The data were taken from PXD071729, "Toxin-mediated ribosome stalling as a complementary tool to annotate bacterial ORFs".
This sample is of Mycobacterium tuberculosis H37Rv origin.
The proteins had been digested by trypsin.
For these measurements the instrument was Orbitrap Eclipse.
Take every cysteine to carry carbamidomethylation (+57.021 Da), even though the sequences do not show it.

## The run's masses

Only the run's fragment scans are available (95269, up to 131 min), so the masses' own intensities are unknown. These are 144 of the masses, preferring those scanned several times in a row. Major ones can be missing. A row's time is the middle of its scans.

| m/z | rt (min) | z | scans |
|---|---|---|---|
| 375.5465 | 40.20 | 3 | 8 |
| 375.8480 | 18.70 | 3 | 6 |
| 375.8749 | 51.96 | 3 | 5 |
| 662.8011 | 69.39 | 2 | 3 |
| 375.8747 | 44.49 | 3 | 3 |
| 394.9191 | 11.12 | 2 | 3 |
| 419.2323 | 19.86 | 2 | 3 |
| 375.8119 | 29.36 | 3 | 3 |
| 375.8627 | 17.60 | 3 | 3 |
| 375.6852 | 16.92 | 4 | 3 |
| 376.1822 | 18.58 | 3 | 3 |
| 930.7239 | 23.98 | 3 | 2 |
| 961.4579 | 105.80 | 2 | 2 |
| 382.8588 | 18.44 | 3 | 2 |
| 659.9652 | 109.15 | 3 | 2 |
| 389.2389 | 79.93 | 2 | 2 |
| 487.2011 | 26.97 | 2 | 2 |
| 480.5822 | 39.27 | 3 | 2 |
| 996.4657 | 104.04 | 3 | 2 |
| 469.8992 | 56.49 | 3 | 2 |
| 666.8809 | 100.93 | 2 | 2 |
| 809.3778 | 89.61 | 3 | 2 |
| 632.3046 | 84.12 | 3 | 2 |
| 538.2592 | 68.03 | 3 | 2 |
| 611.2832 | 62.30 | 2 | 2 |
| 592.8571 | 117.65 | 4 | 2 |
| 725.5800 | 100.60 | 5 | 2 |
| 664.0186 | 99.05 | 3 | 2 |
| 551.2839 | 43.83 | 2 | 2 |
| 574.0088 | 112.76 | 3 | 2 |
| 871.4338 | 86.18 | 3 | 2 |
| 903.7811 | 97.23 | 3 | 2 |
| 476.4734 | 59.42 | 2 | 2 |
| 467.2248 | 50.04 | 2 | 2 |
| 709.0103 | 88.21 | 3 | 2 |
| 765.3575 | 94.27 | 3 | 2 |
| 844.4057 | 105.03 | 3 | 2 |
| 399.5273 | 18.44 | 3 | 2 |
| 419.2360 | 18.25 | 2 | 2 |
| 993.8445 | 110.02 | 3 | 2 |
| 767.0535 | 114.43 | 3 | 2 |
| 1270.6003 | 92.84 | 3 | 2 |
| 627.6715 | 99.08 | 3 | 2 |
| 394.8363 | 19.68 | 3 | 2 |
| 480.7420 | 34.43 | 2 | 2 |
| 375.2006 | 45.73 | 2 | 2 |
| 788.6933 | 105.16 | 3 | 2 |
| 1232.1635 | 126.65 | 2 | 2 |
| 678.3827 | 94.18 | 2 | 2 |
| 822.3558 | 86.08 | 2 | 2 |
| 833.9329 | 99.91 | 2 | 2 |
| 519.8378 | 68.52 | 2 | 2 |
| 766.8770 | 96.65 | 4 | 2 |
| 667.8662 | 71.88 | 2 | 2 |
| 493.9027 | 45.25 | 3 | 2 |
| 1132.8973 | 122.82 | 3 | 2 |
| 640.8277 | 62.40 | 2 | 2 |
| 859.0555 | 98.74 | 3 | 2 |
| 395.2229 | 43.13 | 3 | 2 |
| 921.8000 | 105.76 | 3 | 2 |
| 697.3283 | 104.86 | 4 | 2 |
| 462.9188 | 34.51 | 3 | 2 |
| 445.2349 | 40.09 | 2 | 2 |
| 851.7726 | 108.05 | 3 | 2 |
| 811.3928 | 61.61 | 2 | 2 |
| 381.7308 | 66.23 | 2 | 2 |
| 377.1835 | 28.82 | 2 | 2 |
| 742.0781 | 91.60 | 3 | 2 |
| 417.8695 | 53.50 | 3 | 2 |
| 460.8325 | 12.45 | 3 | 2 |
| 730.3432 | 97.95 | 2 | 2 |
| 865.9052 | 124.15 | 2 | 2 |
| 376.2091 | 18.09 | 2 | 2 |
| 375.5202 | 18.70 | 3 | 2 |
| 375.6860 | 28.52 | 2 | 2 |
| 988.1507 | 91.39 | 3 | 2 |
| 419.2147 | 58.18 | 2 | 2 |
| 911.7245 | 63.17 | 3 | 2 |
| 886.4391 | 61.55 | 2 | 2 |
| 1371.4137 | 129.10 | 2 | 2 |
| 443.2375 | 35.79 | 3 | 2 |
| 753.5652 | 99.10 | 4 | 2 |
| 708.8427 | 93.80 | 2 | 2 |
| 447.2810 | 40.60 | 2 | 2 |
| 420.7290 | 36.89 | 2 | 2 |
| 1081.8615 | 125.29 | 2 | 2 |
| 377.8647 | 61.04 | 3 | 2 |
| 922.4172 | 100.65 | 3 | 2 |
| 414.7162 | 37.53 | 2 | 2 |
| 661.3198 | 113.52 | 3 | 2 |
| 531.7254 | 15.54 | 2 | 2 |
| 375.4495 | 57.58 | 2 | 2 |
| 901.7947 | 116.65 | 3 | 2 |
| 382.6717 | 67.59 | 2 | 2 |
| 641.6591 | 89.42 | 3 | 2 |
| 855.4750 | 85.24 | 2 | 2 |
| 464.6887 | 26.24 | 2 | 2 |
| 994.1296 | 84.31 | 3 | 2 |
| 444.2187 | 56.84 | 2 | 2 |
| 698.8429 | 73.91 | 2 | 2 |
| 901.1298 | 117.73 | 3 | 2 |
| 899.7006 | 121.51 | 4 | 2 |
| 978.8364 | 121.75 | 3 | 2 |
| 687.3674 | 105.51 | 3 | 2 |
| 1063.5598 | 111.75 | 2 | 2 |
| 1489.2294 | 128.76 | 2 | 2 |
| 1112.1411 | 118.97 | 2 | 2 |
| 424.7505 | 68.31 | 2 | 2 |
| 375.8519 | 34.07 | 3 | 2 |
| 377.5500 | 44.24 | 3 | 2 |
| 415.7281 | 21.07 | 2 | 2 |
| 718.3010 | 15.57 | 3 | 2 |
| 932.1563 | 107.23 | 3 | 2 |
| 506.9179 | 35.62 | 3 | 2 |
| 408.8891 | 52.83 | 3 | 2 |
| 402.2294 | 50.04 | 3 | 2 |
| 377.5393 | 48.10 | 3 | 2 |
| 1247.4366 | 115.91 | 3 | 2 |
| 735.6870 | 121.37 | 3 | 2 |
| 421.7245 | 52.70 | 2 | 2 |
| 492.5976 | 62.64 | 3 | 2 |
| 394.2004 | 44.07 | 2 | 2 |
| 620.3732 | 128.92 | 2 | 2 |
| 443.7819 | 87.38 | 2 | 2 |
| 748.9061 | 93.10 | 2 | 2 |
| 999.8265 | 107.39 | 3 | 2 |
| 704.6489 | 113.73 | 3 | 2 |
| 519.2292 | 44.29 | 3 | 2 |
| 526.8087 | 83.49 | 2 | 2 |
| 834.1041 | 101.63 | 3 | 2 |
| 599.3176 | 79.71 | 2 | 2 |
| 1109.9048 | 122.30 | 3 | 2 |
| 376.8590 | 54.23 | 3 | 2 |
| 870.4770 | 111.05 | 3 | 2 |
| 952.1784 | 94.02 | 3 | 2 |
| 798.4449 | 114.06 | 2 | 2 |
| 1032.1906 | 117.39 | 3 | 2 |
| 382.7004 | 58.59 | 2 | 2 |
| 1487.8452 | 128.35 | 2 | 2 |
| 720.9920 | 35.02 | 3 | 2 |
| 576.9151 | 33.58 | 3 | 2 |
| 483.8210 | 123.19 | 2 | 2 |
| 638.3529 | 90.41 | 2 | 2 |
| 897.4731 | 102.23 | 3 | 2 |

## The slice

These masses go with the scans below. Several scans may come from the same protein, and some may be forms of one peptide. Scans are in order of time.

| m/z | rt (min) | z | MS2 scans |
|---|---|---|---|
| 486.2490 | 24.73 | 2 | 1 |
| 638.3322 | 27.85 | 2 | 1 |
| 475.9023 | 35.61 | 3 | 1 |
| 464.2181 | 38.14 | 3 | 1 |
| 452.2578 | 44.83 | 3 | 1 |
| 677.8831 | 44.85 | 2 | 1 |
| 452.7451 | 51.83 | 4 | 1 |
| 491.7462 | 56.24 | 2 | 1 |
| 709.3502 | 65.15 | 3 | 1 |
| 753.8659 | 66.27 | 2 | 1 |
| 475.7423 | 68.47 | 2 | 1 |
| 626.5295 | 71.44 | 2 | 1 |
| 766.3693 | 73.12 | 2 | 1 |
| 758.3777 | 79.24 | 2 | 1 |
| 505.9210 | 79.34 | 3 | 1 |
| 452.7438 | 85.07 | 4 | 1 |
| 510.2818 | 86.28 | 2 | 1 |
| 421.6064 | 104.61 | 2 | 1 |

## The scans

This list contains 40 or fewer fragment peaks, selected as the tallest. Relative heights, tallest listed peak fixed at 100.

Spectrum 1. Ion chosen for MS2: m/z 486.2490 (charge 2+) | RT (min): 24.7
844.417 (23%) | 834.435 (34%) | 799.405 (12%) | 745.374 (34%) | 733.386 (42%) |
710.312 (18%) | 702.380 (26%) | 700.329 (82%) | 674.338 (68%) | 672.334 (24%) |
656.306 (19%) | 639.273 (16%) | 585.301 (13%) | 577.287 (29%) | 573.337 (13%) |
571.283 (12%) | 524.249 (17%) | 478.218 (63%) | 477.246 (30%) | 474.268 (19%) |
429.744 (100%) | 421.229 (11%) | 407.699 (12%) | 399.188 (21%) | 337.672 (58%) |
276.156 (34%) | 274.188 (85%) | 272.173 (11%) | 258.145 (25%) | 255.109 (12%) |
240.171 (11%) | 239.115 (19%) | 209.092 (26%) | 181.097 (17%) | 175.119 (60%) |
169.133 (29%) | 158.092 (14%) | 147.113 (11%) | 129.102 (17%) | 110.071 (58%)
First choice: HTGSLVSDR
Posterior probability: 90%
Fragment matches: immonium H 110.071, y1-NH3+ 158.092, y1+ 175.119, b2+ 239.115, internal GSL 258.145, precursor-H2O++ 477.246, y7+ 733.386, y8+ 834.435
Likely also present: EPAPVSDEK/2 at m/z 486.24, with y1+ 147.113, y2+ 276.156, y4+ 478.218, y5+ 577.287, y6+ 674.338, y7+ 745.374

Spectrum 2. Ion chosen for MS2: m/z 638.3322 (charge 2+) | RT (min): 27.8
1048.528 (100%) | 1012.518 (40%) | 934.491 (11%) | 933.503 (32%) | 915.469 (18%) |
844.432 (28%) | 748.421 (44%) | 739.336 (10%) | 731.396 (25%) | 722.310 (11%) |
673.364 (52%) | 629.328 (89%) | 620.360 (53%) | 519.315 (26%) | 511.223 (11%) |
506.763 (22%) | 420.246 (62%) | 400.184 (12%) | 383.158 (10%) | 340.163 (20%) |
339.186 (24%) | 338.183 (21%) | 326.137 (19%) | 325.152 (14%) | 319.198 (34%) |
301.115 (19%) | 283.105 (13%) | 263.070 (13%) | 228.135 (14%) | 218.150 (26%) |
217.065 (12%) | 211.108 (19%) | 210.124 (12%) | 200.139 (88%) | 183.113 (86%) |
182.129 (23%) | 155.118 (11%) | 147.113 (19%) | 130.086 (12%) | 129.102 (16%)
First choice: QVDGQQTVTTAK
Posterior probability: 99%
Fragment matches: y1-H2O+ 129.102, y1-NH3+ 130.086, y1+ 147.113, a2+ 200.139, b2-H2O+ 210.124, b2-NH3+ 211.108, y2+ 218.150, b2+ 228.135, internal DGQ 301.115, y3+ 319.198, b3-H2O+ 325.152, b3-NH3+ 326.137, b4-NH3+ 383.158, b4+ 400.184, y4+ 420.246, y5+ 519.315, y6+ 620.360, precursor-H2O++ 629.328, y7-NH3+ 731.396, b7-H2O+ 739.336, y7+ 748.421, y9+ 933.503, y10+ 1048.528
Likely also present: M[Oxidation]DPAGNPATGTAR/2 at m/z 637.79, with b2+ 263.070, y7+ 673.364, y9+ 844.432, y10+ 915.469, y11+ 1012.518

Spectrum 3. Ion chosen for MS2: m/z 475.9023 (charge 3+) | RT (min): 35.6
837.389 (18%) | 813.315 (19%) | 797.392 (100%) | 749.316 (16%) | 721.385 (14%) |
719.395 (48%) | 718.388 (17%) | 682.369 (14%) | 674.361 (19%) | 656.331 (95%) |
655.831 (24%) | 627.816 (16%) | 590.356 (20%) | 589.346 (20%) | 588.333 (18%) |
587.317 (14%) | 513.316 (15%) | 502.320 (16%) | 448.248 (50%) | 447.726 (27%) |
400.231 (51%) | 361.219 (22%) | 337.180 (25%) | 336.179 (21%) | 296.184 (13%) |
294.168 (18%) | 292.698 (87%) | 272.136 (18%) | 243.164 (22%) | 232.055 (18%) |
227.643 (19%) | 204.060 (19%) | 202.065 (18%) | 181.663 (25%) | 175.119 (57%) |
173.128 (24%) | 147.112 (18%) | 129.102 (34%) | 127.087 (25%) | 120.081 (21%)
First choice: unassigned

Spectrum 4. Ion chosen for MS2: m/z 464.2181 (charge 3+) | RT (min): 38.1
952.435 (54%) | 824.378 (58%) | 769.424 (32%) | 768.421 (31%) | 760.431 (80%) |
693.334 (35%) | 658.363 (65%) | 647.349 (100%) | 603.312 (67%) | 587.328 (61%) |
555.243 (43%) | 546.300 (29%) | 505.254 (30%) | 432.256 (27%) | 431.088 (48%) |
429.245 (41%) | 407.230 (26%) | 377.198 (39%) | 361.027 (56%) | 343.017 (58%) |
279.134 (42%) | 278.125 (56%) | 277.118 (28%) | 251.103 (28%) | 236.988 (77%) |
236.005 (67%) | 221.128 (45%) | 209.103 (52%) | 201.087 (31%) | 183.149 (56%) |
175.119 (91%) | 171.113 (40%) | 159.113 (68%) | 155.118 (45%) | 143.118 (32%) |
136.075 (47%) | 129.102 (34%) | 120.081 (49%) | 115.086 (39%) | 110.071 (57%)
First choice: VMAHQMSTQMAR
Posterior probability: 99%
Fragment matches: immonium H 110.071, y1+ 175.119, y3+ 377.198, y4+ 505.254, y6+ 693.334, y7+ 824.378, y8+ 952.435
Likely also present: APLTNAVSR/2 at m/z 464.76, with y4+ 432.256, y5+ 546.300, y6+ 647.349, y7+ 760.431

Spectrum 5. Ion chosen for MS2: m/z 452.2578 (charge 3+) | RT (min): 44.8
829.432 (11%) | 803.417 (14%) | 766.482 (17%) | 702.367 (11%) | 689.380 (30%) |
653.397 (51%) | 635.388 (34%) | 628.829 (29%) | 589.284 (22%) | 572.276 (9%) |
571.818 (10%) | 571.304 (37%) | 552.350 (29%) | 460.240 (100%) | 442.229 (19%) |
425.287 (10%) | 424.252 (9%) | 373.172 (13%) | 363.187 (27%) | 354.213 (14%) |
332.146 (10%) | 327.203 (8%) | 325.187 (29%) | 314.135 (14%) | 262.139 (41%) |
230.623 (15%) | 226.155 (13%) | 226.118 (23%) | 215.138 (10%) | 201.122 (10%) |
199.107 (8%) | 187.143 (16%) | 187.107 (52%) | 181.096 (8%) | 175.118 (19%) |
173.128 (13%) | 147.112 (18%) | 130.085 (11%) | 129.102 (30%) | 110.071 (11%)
First choice: KPQVVTIEPTDK
Posterior probability: 99%
Fragment matches: y1-H2O+ 129.102, y1-NH3+ 130.085, y1+ 147.112, internal VT-CO 173.128, internal PT-H2O 181.096, internal TI-CO 187.143, internal PT 199.107, internal VT 201.122, internal TI 215.138, internal PQ 226.118, b2+ 226.155, y4++ 230.623, y2+ 262.139, internal PTD 314.135, internal PQV 325.187, b6++ 327.203, b3+ 354.213, y3+ 363.187, internal PQVV 424.252, y4-H2O+ 442.229, y4+ 460.240, b5+ 552.350, y5+ 589.284, b6-H2O+ 635.388, b6+ 653.397, y6+ 702.367, b7+ 766.482, y7+ 803.417

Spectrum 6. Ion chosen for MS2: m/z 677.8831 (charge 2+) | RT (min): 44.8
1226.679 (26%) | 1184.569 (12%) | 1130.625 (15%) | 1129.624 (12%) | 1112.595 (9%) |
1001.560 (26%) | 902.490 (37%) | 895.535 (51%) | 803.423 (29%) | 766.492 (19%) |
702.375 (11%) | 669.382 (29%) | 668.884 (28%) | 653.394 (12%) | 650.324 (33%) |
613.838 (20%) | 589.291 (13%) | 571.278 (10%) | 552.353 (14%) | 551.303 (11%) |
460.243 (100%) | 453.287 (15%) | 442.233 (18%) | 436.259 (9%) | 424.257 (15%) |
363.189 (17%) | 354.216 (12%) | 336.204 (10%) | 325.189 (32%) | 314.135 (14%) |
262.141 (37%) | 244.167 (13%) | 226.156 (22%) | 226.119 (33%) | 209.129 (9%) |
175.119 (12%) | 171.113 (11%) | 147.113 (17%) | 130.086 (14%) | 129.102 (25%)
Same neutral mass as scan 5, at another charge and at about the same time. The peaks in common include that scan's b7+, y1+, y2+, y3+, y4+, y5+, y6+ and y7+.
First choice: KPQVVTIEPTDK
Posterior probability: 99%
Fragment matches: y1-H2O+ 129.102, y1-NH3+ 130.086, y1+ 147.113, b2-NH3+ 209.129, internal PQ 226.119, b2+ 226.156, y2+ 262.141, internal PTD 314.135, internal PQV 325.189, b3-H2O+ 336.204, b3+ 354.216, y3+ 363.189, internal PQVV 424.257, b4-NH3+ 436.259, y4-H2O+ 442.233, b4+ 453.287, y4+ 460.243, b5+ 552.353, y5-H2O+ 571.278, y5+ 589.291, y11++ 613.838, b6+ 653.394, precursor-H2O++ 668.884, precursor-NH3++ 669.382, y6+ 702.375, b7+ 766.492, y7+ 803.423, b8+ 895.535, y8+ 902.490, y9+ 1001.560, y10-NH3+ 1112.595, y10+ 1129.624, y10+ M+1 1130.625, y11+ 1226.679

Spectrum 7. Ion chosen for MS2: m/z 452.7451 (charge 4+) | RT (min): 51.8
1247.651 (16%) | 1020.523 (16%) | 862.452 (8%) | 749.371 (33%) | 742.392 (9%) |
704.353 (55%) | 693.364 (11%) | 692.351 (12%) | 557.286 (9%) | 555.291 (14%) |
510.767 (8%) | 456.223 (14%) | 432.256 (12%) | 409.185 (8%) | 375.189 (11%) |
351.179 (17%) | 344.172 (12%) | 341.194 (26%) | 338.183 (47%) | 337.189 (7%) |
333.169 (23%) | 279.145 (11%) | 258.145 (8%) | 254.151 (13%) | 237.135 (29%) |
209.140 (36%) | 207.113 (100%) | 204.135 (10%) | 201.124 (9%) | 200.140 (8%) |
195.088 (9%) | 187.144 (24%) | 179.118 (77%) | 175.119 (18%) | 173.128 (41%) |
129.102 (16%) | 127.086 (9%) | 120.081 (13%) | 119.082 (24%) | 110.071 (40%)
First choice: M[Oxidation]PFRNVAIVAHVDHGK with an M+1 precursor
Posterior probability: 85%
Fragment matches: immonium H 110.071, immonium F 120.081, y1-H2O+ 129.102, y2+ 204.135, y3+ 341.194, y4+ 456.223, y5+ 555.291, y6+ 692.351, y8+ 862.452

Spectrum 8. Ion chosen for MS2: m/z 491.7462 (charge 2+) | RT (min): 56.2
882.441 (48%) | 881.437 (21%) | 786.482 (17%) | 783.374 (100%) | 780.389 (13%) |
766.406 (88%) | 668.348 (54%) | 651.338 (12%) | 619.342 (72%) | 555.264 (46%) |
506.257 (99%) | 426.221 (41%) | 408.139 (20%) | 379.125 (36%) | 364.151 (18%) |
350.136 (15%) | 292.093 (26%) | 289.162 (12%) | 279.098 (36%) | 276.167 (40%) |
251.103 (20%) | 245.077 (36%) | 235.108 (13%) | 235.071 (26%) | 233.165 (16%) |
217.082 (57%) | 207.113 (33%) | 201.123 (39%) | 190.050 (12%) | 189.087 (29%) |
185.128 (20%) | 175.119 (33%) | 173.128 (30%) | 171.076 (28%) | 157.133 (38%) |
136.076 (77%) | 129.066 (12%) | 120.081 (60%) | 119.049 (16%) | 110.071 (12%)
First choice: TDFLTETR
Posterior probability: 99%
Fragment matches: immonium F 120.081, y1+ 175.119, a2+ 189.087, b2+ 217.082, y2+ 276.167, b3+ 364.151, y4+ 506.257, y5+ 619.342, y6+ 766.406, y7+ 881.437
Likely also present: IAYDEVDIEHNR/3 at m/z 491.90, with b2+ 185.128, y2+ 289.162, y3+ 426.221, y4+ 555.264, y5+ 668.348, y6+ 783.374, y7+ 882.441

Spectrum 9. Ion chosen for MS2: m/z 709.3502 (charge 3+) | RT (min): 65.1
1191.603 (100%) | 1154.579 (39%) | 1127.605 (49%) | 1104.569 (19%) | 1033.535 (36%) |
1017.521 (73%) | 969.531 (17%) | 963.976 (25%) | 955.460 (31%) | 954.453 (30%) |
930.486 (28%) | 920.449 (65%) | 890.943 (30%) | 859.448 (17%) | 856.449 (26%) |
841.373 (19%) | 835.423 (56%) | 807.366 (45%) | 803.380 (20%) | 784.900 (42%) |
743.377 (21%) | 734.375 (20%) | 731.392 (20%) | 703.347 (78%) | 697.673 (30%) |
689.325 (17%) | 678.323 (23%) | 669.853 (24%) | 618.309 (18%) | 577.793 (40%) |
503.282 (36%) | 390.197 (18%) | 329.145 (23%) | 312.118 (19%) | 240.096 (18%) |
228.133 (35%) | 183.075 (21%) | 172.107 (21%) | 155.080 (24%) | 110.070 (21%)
First choice: QAEQTTEALHSAQLDLNEK
Posterior probability: 99%
Fragment matches: immonium H 110.070, a2+ 172.107, b2-NH3+ 183.075, b3-NH3+ 312.118, b3+ 329.145, y3+ 390.197, y4+ 503.282, y10++ 577.793, y5+ 618.309, y12++ 669.853, b13-H2O++ 689.325, precursor-H2O+++ 703.347, y6+ 731.392, y13++ 734.375, y14++ 784.900, b15-H2O++ 803.380, y15++ 835.423, b8-H2O+ 841.373, y7+ 859.448, y16-NH3++ 890.943, y8+ 930.486, b9-H2O+ 954.453, y17-NH3++ 955.460, y17++ 963.976, y9+ 1017.521, y10+ 1154.579
Likely also present: VQSALLEVM[Oxidation]QER/2 at m/z 709.87, with b2+ 228.133, y5+ 678.323, y6+ 807.366, y7+ 920.449, y8+ 1033.535, y9+ 1104.569, y10+ 1191.603

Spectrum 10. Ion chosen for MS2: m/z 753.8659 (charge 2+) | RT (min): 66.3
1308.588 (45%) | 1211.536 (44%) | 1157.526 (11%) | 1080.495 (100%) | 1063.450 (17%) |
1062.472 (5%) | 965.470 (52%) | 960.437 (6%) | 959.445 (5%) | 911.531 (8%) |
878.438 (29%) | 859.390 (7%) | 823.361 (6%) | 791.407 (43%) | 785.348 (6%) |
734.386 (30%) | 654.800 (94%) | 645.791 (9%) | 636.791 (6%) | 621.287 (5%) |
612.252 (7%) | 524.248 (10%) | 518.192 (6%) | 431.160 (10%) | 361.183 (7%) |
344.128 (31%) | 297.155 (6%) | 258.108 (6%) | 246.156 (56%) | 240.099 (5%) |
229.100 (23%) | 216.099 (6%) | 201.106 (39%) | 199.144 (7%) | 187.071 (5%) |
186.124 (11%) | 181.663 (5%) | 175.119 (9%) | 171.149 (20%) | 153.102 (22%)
First choice: VVPMDSSGPIYDAR
Posterior probability: 99%
Fragment matches: a2+ 171.149, y1+ 175.119, internal DA 187.071, b2+ 199.144, internal PM-CO 201.106, internal PM 229.100, y2+ 246.156, internal PMD 344.128, y3+ 361.183, internal PMDS 431.160, internal PMDSS 518.192, y4+ 524.248, y12-H2O++ 645.791, y12++ 654.800, y6+ 734.386, y7+ 791.407, y8+ 878.438, y9+ 965.470, y10+ 1080.495, y11+ 1211.536, y12+ 1308.588

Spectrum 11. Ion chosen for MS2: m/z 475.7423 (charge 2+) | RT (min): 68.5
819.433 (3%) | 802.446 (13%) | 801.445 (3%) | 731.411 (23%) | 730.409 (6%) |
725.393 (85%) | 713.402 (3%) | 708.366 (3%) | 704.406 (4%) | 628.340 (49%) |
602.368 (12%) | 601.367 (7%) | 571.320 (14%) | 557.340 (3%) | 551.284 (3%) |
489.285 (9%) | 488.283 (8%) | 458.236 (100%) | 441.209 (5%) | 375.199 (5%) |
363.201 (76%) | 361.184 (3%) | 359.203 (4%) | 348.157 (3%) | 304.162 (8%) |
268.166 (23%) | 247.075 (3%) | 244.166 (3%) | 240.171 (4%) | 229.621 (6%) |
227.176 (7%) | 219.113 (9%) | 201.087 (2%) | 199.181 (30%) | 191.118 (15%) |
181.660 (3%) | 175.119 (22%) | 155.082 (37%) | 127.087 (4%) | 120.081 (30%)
First choice: MDFVVPSR
Posterior probability: 90%
Fragment matches: immonium F 120.081, y1+ 175.119, b2+ 247.075, y3+ 359.203, y5+ 557.340, y6+ 704.406, y7+ 819.433
Likely also present: FAELLAER/2 at m/z 474.76, with b2+ 219.113, y2+ 304.162, b3+ 348.157, y3+ 375.199, y4+ 488.283, y5+ 601.367, y6+ 730.409, y7+ 801.445

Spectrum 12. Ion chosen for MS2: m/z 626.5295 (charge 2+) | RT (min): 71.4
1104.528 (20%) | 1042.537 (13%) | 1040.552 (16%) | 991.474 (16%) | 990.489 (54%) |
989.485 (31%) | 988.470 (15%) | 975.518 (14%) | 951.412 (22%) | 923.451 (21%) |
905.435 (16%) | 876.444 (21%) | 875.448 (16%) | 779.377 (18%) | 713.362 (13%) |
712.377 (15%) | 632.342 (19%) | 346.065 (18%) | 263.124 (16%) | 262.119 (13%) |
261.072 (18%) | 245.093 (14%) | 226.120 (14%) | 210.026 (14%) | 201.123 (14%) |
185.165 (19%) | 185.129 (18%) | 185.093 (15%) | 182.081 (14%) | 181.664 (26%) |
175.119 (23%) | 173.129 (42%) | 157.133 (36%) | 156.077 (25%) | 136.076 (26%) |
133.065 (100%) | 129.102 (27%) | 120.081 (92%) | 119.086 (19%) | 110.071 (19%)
First choice: no reliable match

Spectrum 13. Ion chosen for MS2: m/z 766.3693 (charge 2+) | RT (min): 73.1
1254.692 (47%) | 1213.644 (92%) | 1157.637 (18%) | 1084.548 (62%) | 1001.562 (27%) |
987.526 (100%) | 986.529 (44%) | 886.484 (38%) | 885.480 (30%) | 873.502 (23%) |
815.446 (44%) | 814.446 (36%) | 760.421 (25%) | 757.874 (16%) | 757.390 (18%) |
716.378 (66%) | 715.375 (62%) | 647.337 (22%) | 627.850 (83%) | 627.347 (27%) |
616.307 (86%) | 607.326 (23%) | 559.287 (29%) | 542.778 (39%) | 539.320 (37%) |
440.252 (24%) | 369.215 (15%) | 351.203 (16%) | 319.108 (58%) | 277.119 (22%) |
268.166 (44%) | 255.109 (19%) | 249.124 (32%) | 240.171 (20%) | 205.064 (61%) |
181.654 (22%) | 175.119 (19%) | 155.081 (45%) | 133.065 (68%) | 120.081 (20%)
First choice: M[Oxidation]GNPDGALIDNALSK
Posterior probability: 75%
Fragment matches: b2+ 205.064, b3-CH4SO+ 255.109, b3+ 319.108, y12++ 607.326, y6+ 647.337, y7+ 760.421, y8+ 873.502, y10+ 1001.562, y12+ 1213.644

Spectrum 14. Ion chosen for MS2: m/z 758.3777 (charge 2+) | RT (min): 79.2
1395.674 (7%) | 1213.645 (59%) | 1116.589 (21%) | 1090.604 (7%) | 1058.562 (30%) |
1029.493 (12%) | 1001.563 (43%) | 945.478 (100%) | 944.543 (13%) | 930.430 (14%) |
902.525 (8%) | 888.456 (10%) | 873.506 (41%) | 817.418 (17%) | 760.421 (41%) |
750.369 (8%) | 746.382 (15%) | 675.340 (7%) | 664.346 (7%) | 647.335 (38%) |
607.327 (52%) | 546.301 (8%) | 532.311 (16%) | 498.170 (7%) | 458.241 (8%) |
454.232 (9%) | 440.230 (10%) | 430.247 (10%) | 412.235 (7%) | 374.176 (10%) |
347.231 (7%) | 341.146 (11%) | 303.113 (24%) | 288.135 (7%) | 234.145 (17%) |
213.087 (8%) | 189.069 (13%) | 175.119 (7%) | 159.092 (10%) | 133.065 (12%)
First choice: MGNPDGALIDNALSK
Posterior probability: 99%
Fragment matches: b2+ 189.069, internal PD 213.087, y2+ 234.145, b3+ 303.113, internal PDGA 341.146, y3+ 347.231, internal PDGAL 454.232, b5-NH3+ 498.170, y5+ 532.311, y12++ 607.327, y6+ 647.335, y13++ 664.346, y7+ 760.421, y8+ 873.506, y9+ 944.543, y10+ 1001.563, y11+ 1116.589, y12+ 1213.645
Likely also present: IGTWIGAAAEGQVSR/2 at m/z 758.40, with y1+ 175.119, b4+ 458.241, y5+ 546.301, y6+ 675.340, y7+ 746.382, y8+ 817.418, y9+ 888.456, y10+ 945.478, y11+ 1058.562

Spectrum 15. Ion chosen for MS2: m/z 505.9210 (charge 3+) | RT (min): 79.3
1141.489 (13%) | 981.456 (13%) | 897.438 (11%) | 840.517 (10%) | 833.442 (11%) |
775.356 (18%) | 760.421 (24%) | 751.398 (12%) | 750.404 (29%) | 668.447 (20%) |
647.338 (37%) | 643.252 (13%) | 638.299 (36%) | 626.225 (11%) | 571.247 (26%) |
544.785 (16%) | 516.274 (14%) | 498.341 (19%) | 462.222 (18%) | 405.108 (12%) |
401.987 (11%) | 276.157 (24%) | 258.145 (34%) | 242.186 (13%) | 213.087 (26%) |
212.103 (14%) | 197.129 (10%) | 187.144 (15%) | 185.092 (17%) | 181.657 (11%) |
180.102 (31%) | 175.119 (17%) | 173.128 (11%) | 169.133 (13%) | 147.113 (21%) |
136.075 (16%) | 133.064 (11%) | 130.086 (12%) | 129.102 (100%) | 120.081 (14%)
First choice: MGNPDGALIDNALSK
Posterior probability: 90%
Fragment matches: y1-H2O+ 129.102, y1-NH3+ 130.086, y1+ 147.113, y5-NH3++ 258.145, b7-NH3+ 626.225, b7+ 643.252, y6+ 647.338, y7+ 760.421

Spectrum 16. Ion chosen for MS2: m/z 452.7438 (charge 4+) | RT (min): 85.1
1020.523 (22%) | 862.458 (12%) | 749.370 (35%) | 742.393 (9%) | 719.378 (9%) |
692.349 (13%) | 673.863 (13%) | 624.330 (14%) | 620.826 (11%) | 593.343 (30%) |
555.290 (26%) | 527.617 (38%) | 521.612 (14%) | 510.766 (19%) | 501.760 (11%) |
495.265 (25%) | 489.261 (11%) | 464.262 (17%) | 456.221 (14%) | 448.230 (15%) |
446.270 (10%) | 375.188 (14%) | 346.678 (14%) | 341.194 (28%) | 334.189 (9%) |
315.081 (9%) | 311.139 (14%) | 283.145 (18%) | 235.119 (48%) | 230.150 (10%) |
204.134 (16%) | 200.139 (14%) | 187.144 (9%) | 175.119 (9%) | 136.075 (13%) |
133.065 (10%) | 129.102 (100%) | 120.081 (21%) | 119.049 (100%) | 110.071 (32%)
First choice: M[Oxidation]PFRNVAIVAHVDHGK with an M+1 precursor
Posterior probability: 90%
Fragment matches: immonium H 110.071, immonium F 120.081, y1-H2O+ 129.102, y2+ 204.134, y3+ 341.194, y6++ 346.678, y4+ 456.221, y5+ 555.290, y6+ 692.349, y8+ 862.458

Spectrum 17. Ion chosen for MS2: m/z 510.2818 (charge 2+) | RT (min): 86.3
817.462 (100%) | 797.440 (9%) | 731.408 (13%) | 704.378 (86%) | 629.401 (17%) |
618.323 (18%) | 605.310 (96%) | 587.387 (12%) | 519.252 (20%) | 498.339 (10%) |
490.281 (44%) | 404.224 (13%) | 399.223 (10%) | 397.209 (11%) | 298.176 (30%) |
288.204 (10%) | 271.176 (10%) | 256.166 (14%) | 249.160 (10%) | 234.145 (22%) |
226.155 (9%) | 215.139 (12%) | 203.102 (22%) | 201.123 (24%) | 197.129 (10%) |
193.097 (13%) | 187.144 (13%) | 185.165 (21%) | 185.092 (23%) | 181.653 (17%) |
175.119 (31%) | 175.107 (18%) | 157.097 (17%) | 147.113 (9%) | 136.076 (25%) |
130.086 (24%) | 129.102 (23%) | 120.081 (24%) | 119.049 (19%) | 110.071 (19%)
First choice: TTLVDAMLR
Posterior probability: 99%
Fragment matches: a2+ 175.107, y1+ 175.119, b2-H2O+ 185.092, internal TL-CO 187.144, internal TL-H2O 197.129, b2+ 203.102, internal TL 215.139, y2-NH3+ 271.176, y2+ 288.204, b3-H2O+ 298.176, internal LVDA 399.223, y4+ 490.281, y5+ 605.310, y6+ 704.378, y7+ 817.462

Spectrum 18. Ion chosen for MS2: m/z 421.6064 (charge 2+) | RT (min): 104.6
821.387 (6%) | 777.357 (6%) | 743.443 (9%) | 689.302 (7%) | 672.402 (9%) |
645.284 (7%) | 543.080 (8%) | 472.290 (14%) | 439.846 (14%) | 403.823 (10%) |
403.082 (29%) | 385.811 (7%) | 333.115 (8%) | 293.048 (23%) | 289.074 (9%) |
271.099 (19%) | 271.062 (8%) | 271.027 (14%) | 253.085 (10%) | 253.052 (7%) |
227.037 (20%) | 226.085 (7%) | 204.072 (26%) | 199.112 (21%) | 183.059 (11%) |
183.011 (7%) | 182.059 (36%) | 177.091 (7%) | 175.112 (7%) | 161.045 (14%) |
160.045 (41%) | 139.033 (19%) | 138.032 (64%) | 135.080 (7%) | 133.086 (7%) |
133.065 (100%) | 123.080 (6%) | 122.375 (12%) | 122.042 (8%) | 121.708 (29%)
First choice: unassigned

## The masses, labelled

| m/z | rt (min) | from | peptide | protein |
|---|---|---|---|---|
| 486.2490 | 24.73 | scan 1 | HTGSLVSDR | typA |
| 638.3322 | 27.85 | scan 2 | QVDGQQTVTTAK | typA |
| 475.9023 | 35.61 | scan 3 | unknown | - |
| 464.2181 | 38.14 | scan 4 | VMAHQMSTQMAR | Rv2190c |
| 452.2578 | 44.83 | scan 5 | KPQVVTIEPTDK | Conserved protein (O07726) |
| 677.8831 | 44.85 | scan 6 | KPQVVTIEPTDK | Conserved protein (O07726) |
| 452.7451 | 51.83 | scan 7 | M[Oxidation]PFRNVAIVAHVDHGK with an M+1 precursor | typA |
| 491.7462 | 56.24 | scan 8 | TDFLTETR | typA |
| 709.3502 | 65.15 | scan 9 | QAEQTTEALHSAQLDLNEK | Rv2190c |
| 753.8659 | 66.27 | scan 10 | VVPMDSSGPIYDAR | Rv2190c |
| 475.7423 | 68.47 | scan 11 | MDFVVPSR | typA |
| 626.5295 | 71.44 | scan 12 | unknown | - |
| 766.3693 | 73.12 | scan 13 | M[Oxidation]GNPDGALIDNALSK (uncertain) | Conserved protein (O07726), if the peptide is right |
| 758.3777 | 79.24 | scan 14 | MGNPDGALIDNALSK | Conserved protein (O07726) |
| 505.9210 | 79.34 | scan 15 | MGNPDGALIDNALSK | Conserved protein (O07726) |
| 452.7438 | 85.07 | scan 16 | M[Oxidation]PFRNVAIVAHVDHGK with an M+1 precursor | typA |
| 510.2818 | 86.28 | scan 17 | TTLVDAMLR | typA |
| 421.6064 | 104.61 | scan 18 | unknown | - |

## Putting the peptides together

- Scans 1, 2, 7, 8, 11, 16 and 17: 6 peptides of Large ribosomal subunit assembly factor BipA (typA, O06563). These scans cover residues 1-25, 259-270, 460-467, 474-481 and 504-512 of its 628 residues.
- Scans 4, 9 and 10: 3 peptides of Probable endopeptidase Rv2190c (Rv2190c, P9WHU3). These scans cover residues 53-71, 140-151 and 370-383 of its 385 residues.
- Scans 5, 6, 14 and 15: 2 peptides of Conserved protein (Rv1906c, O07726). These scans cover residues 77-103 of its 156 residues. Scan 13 may belong here too.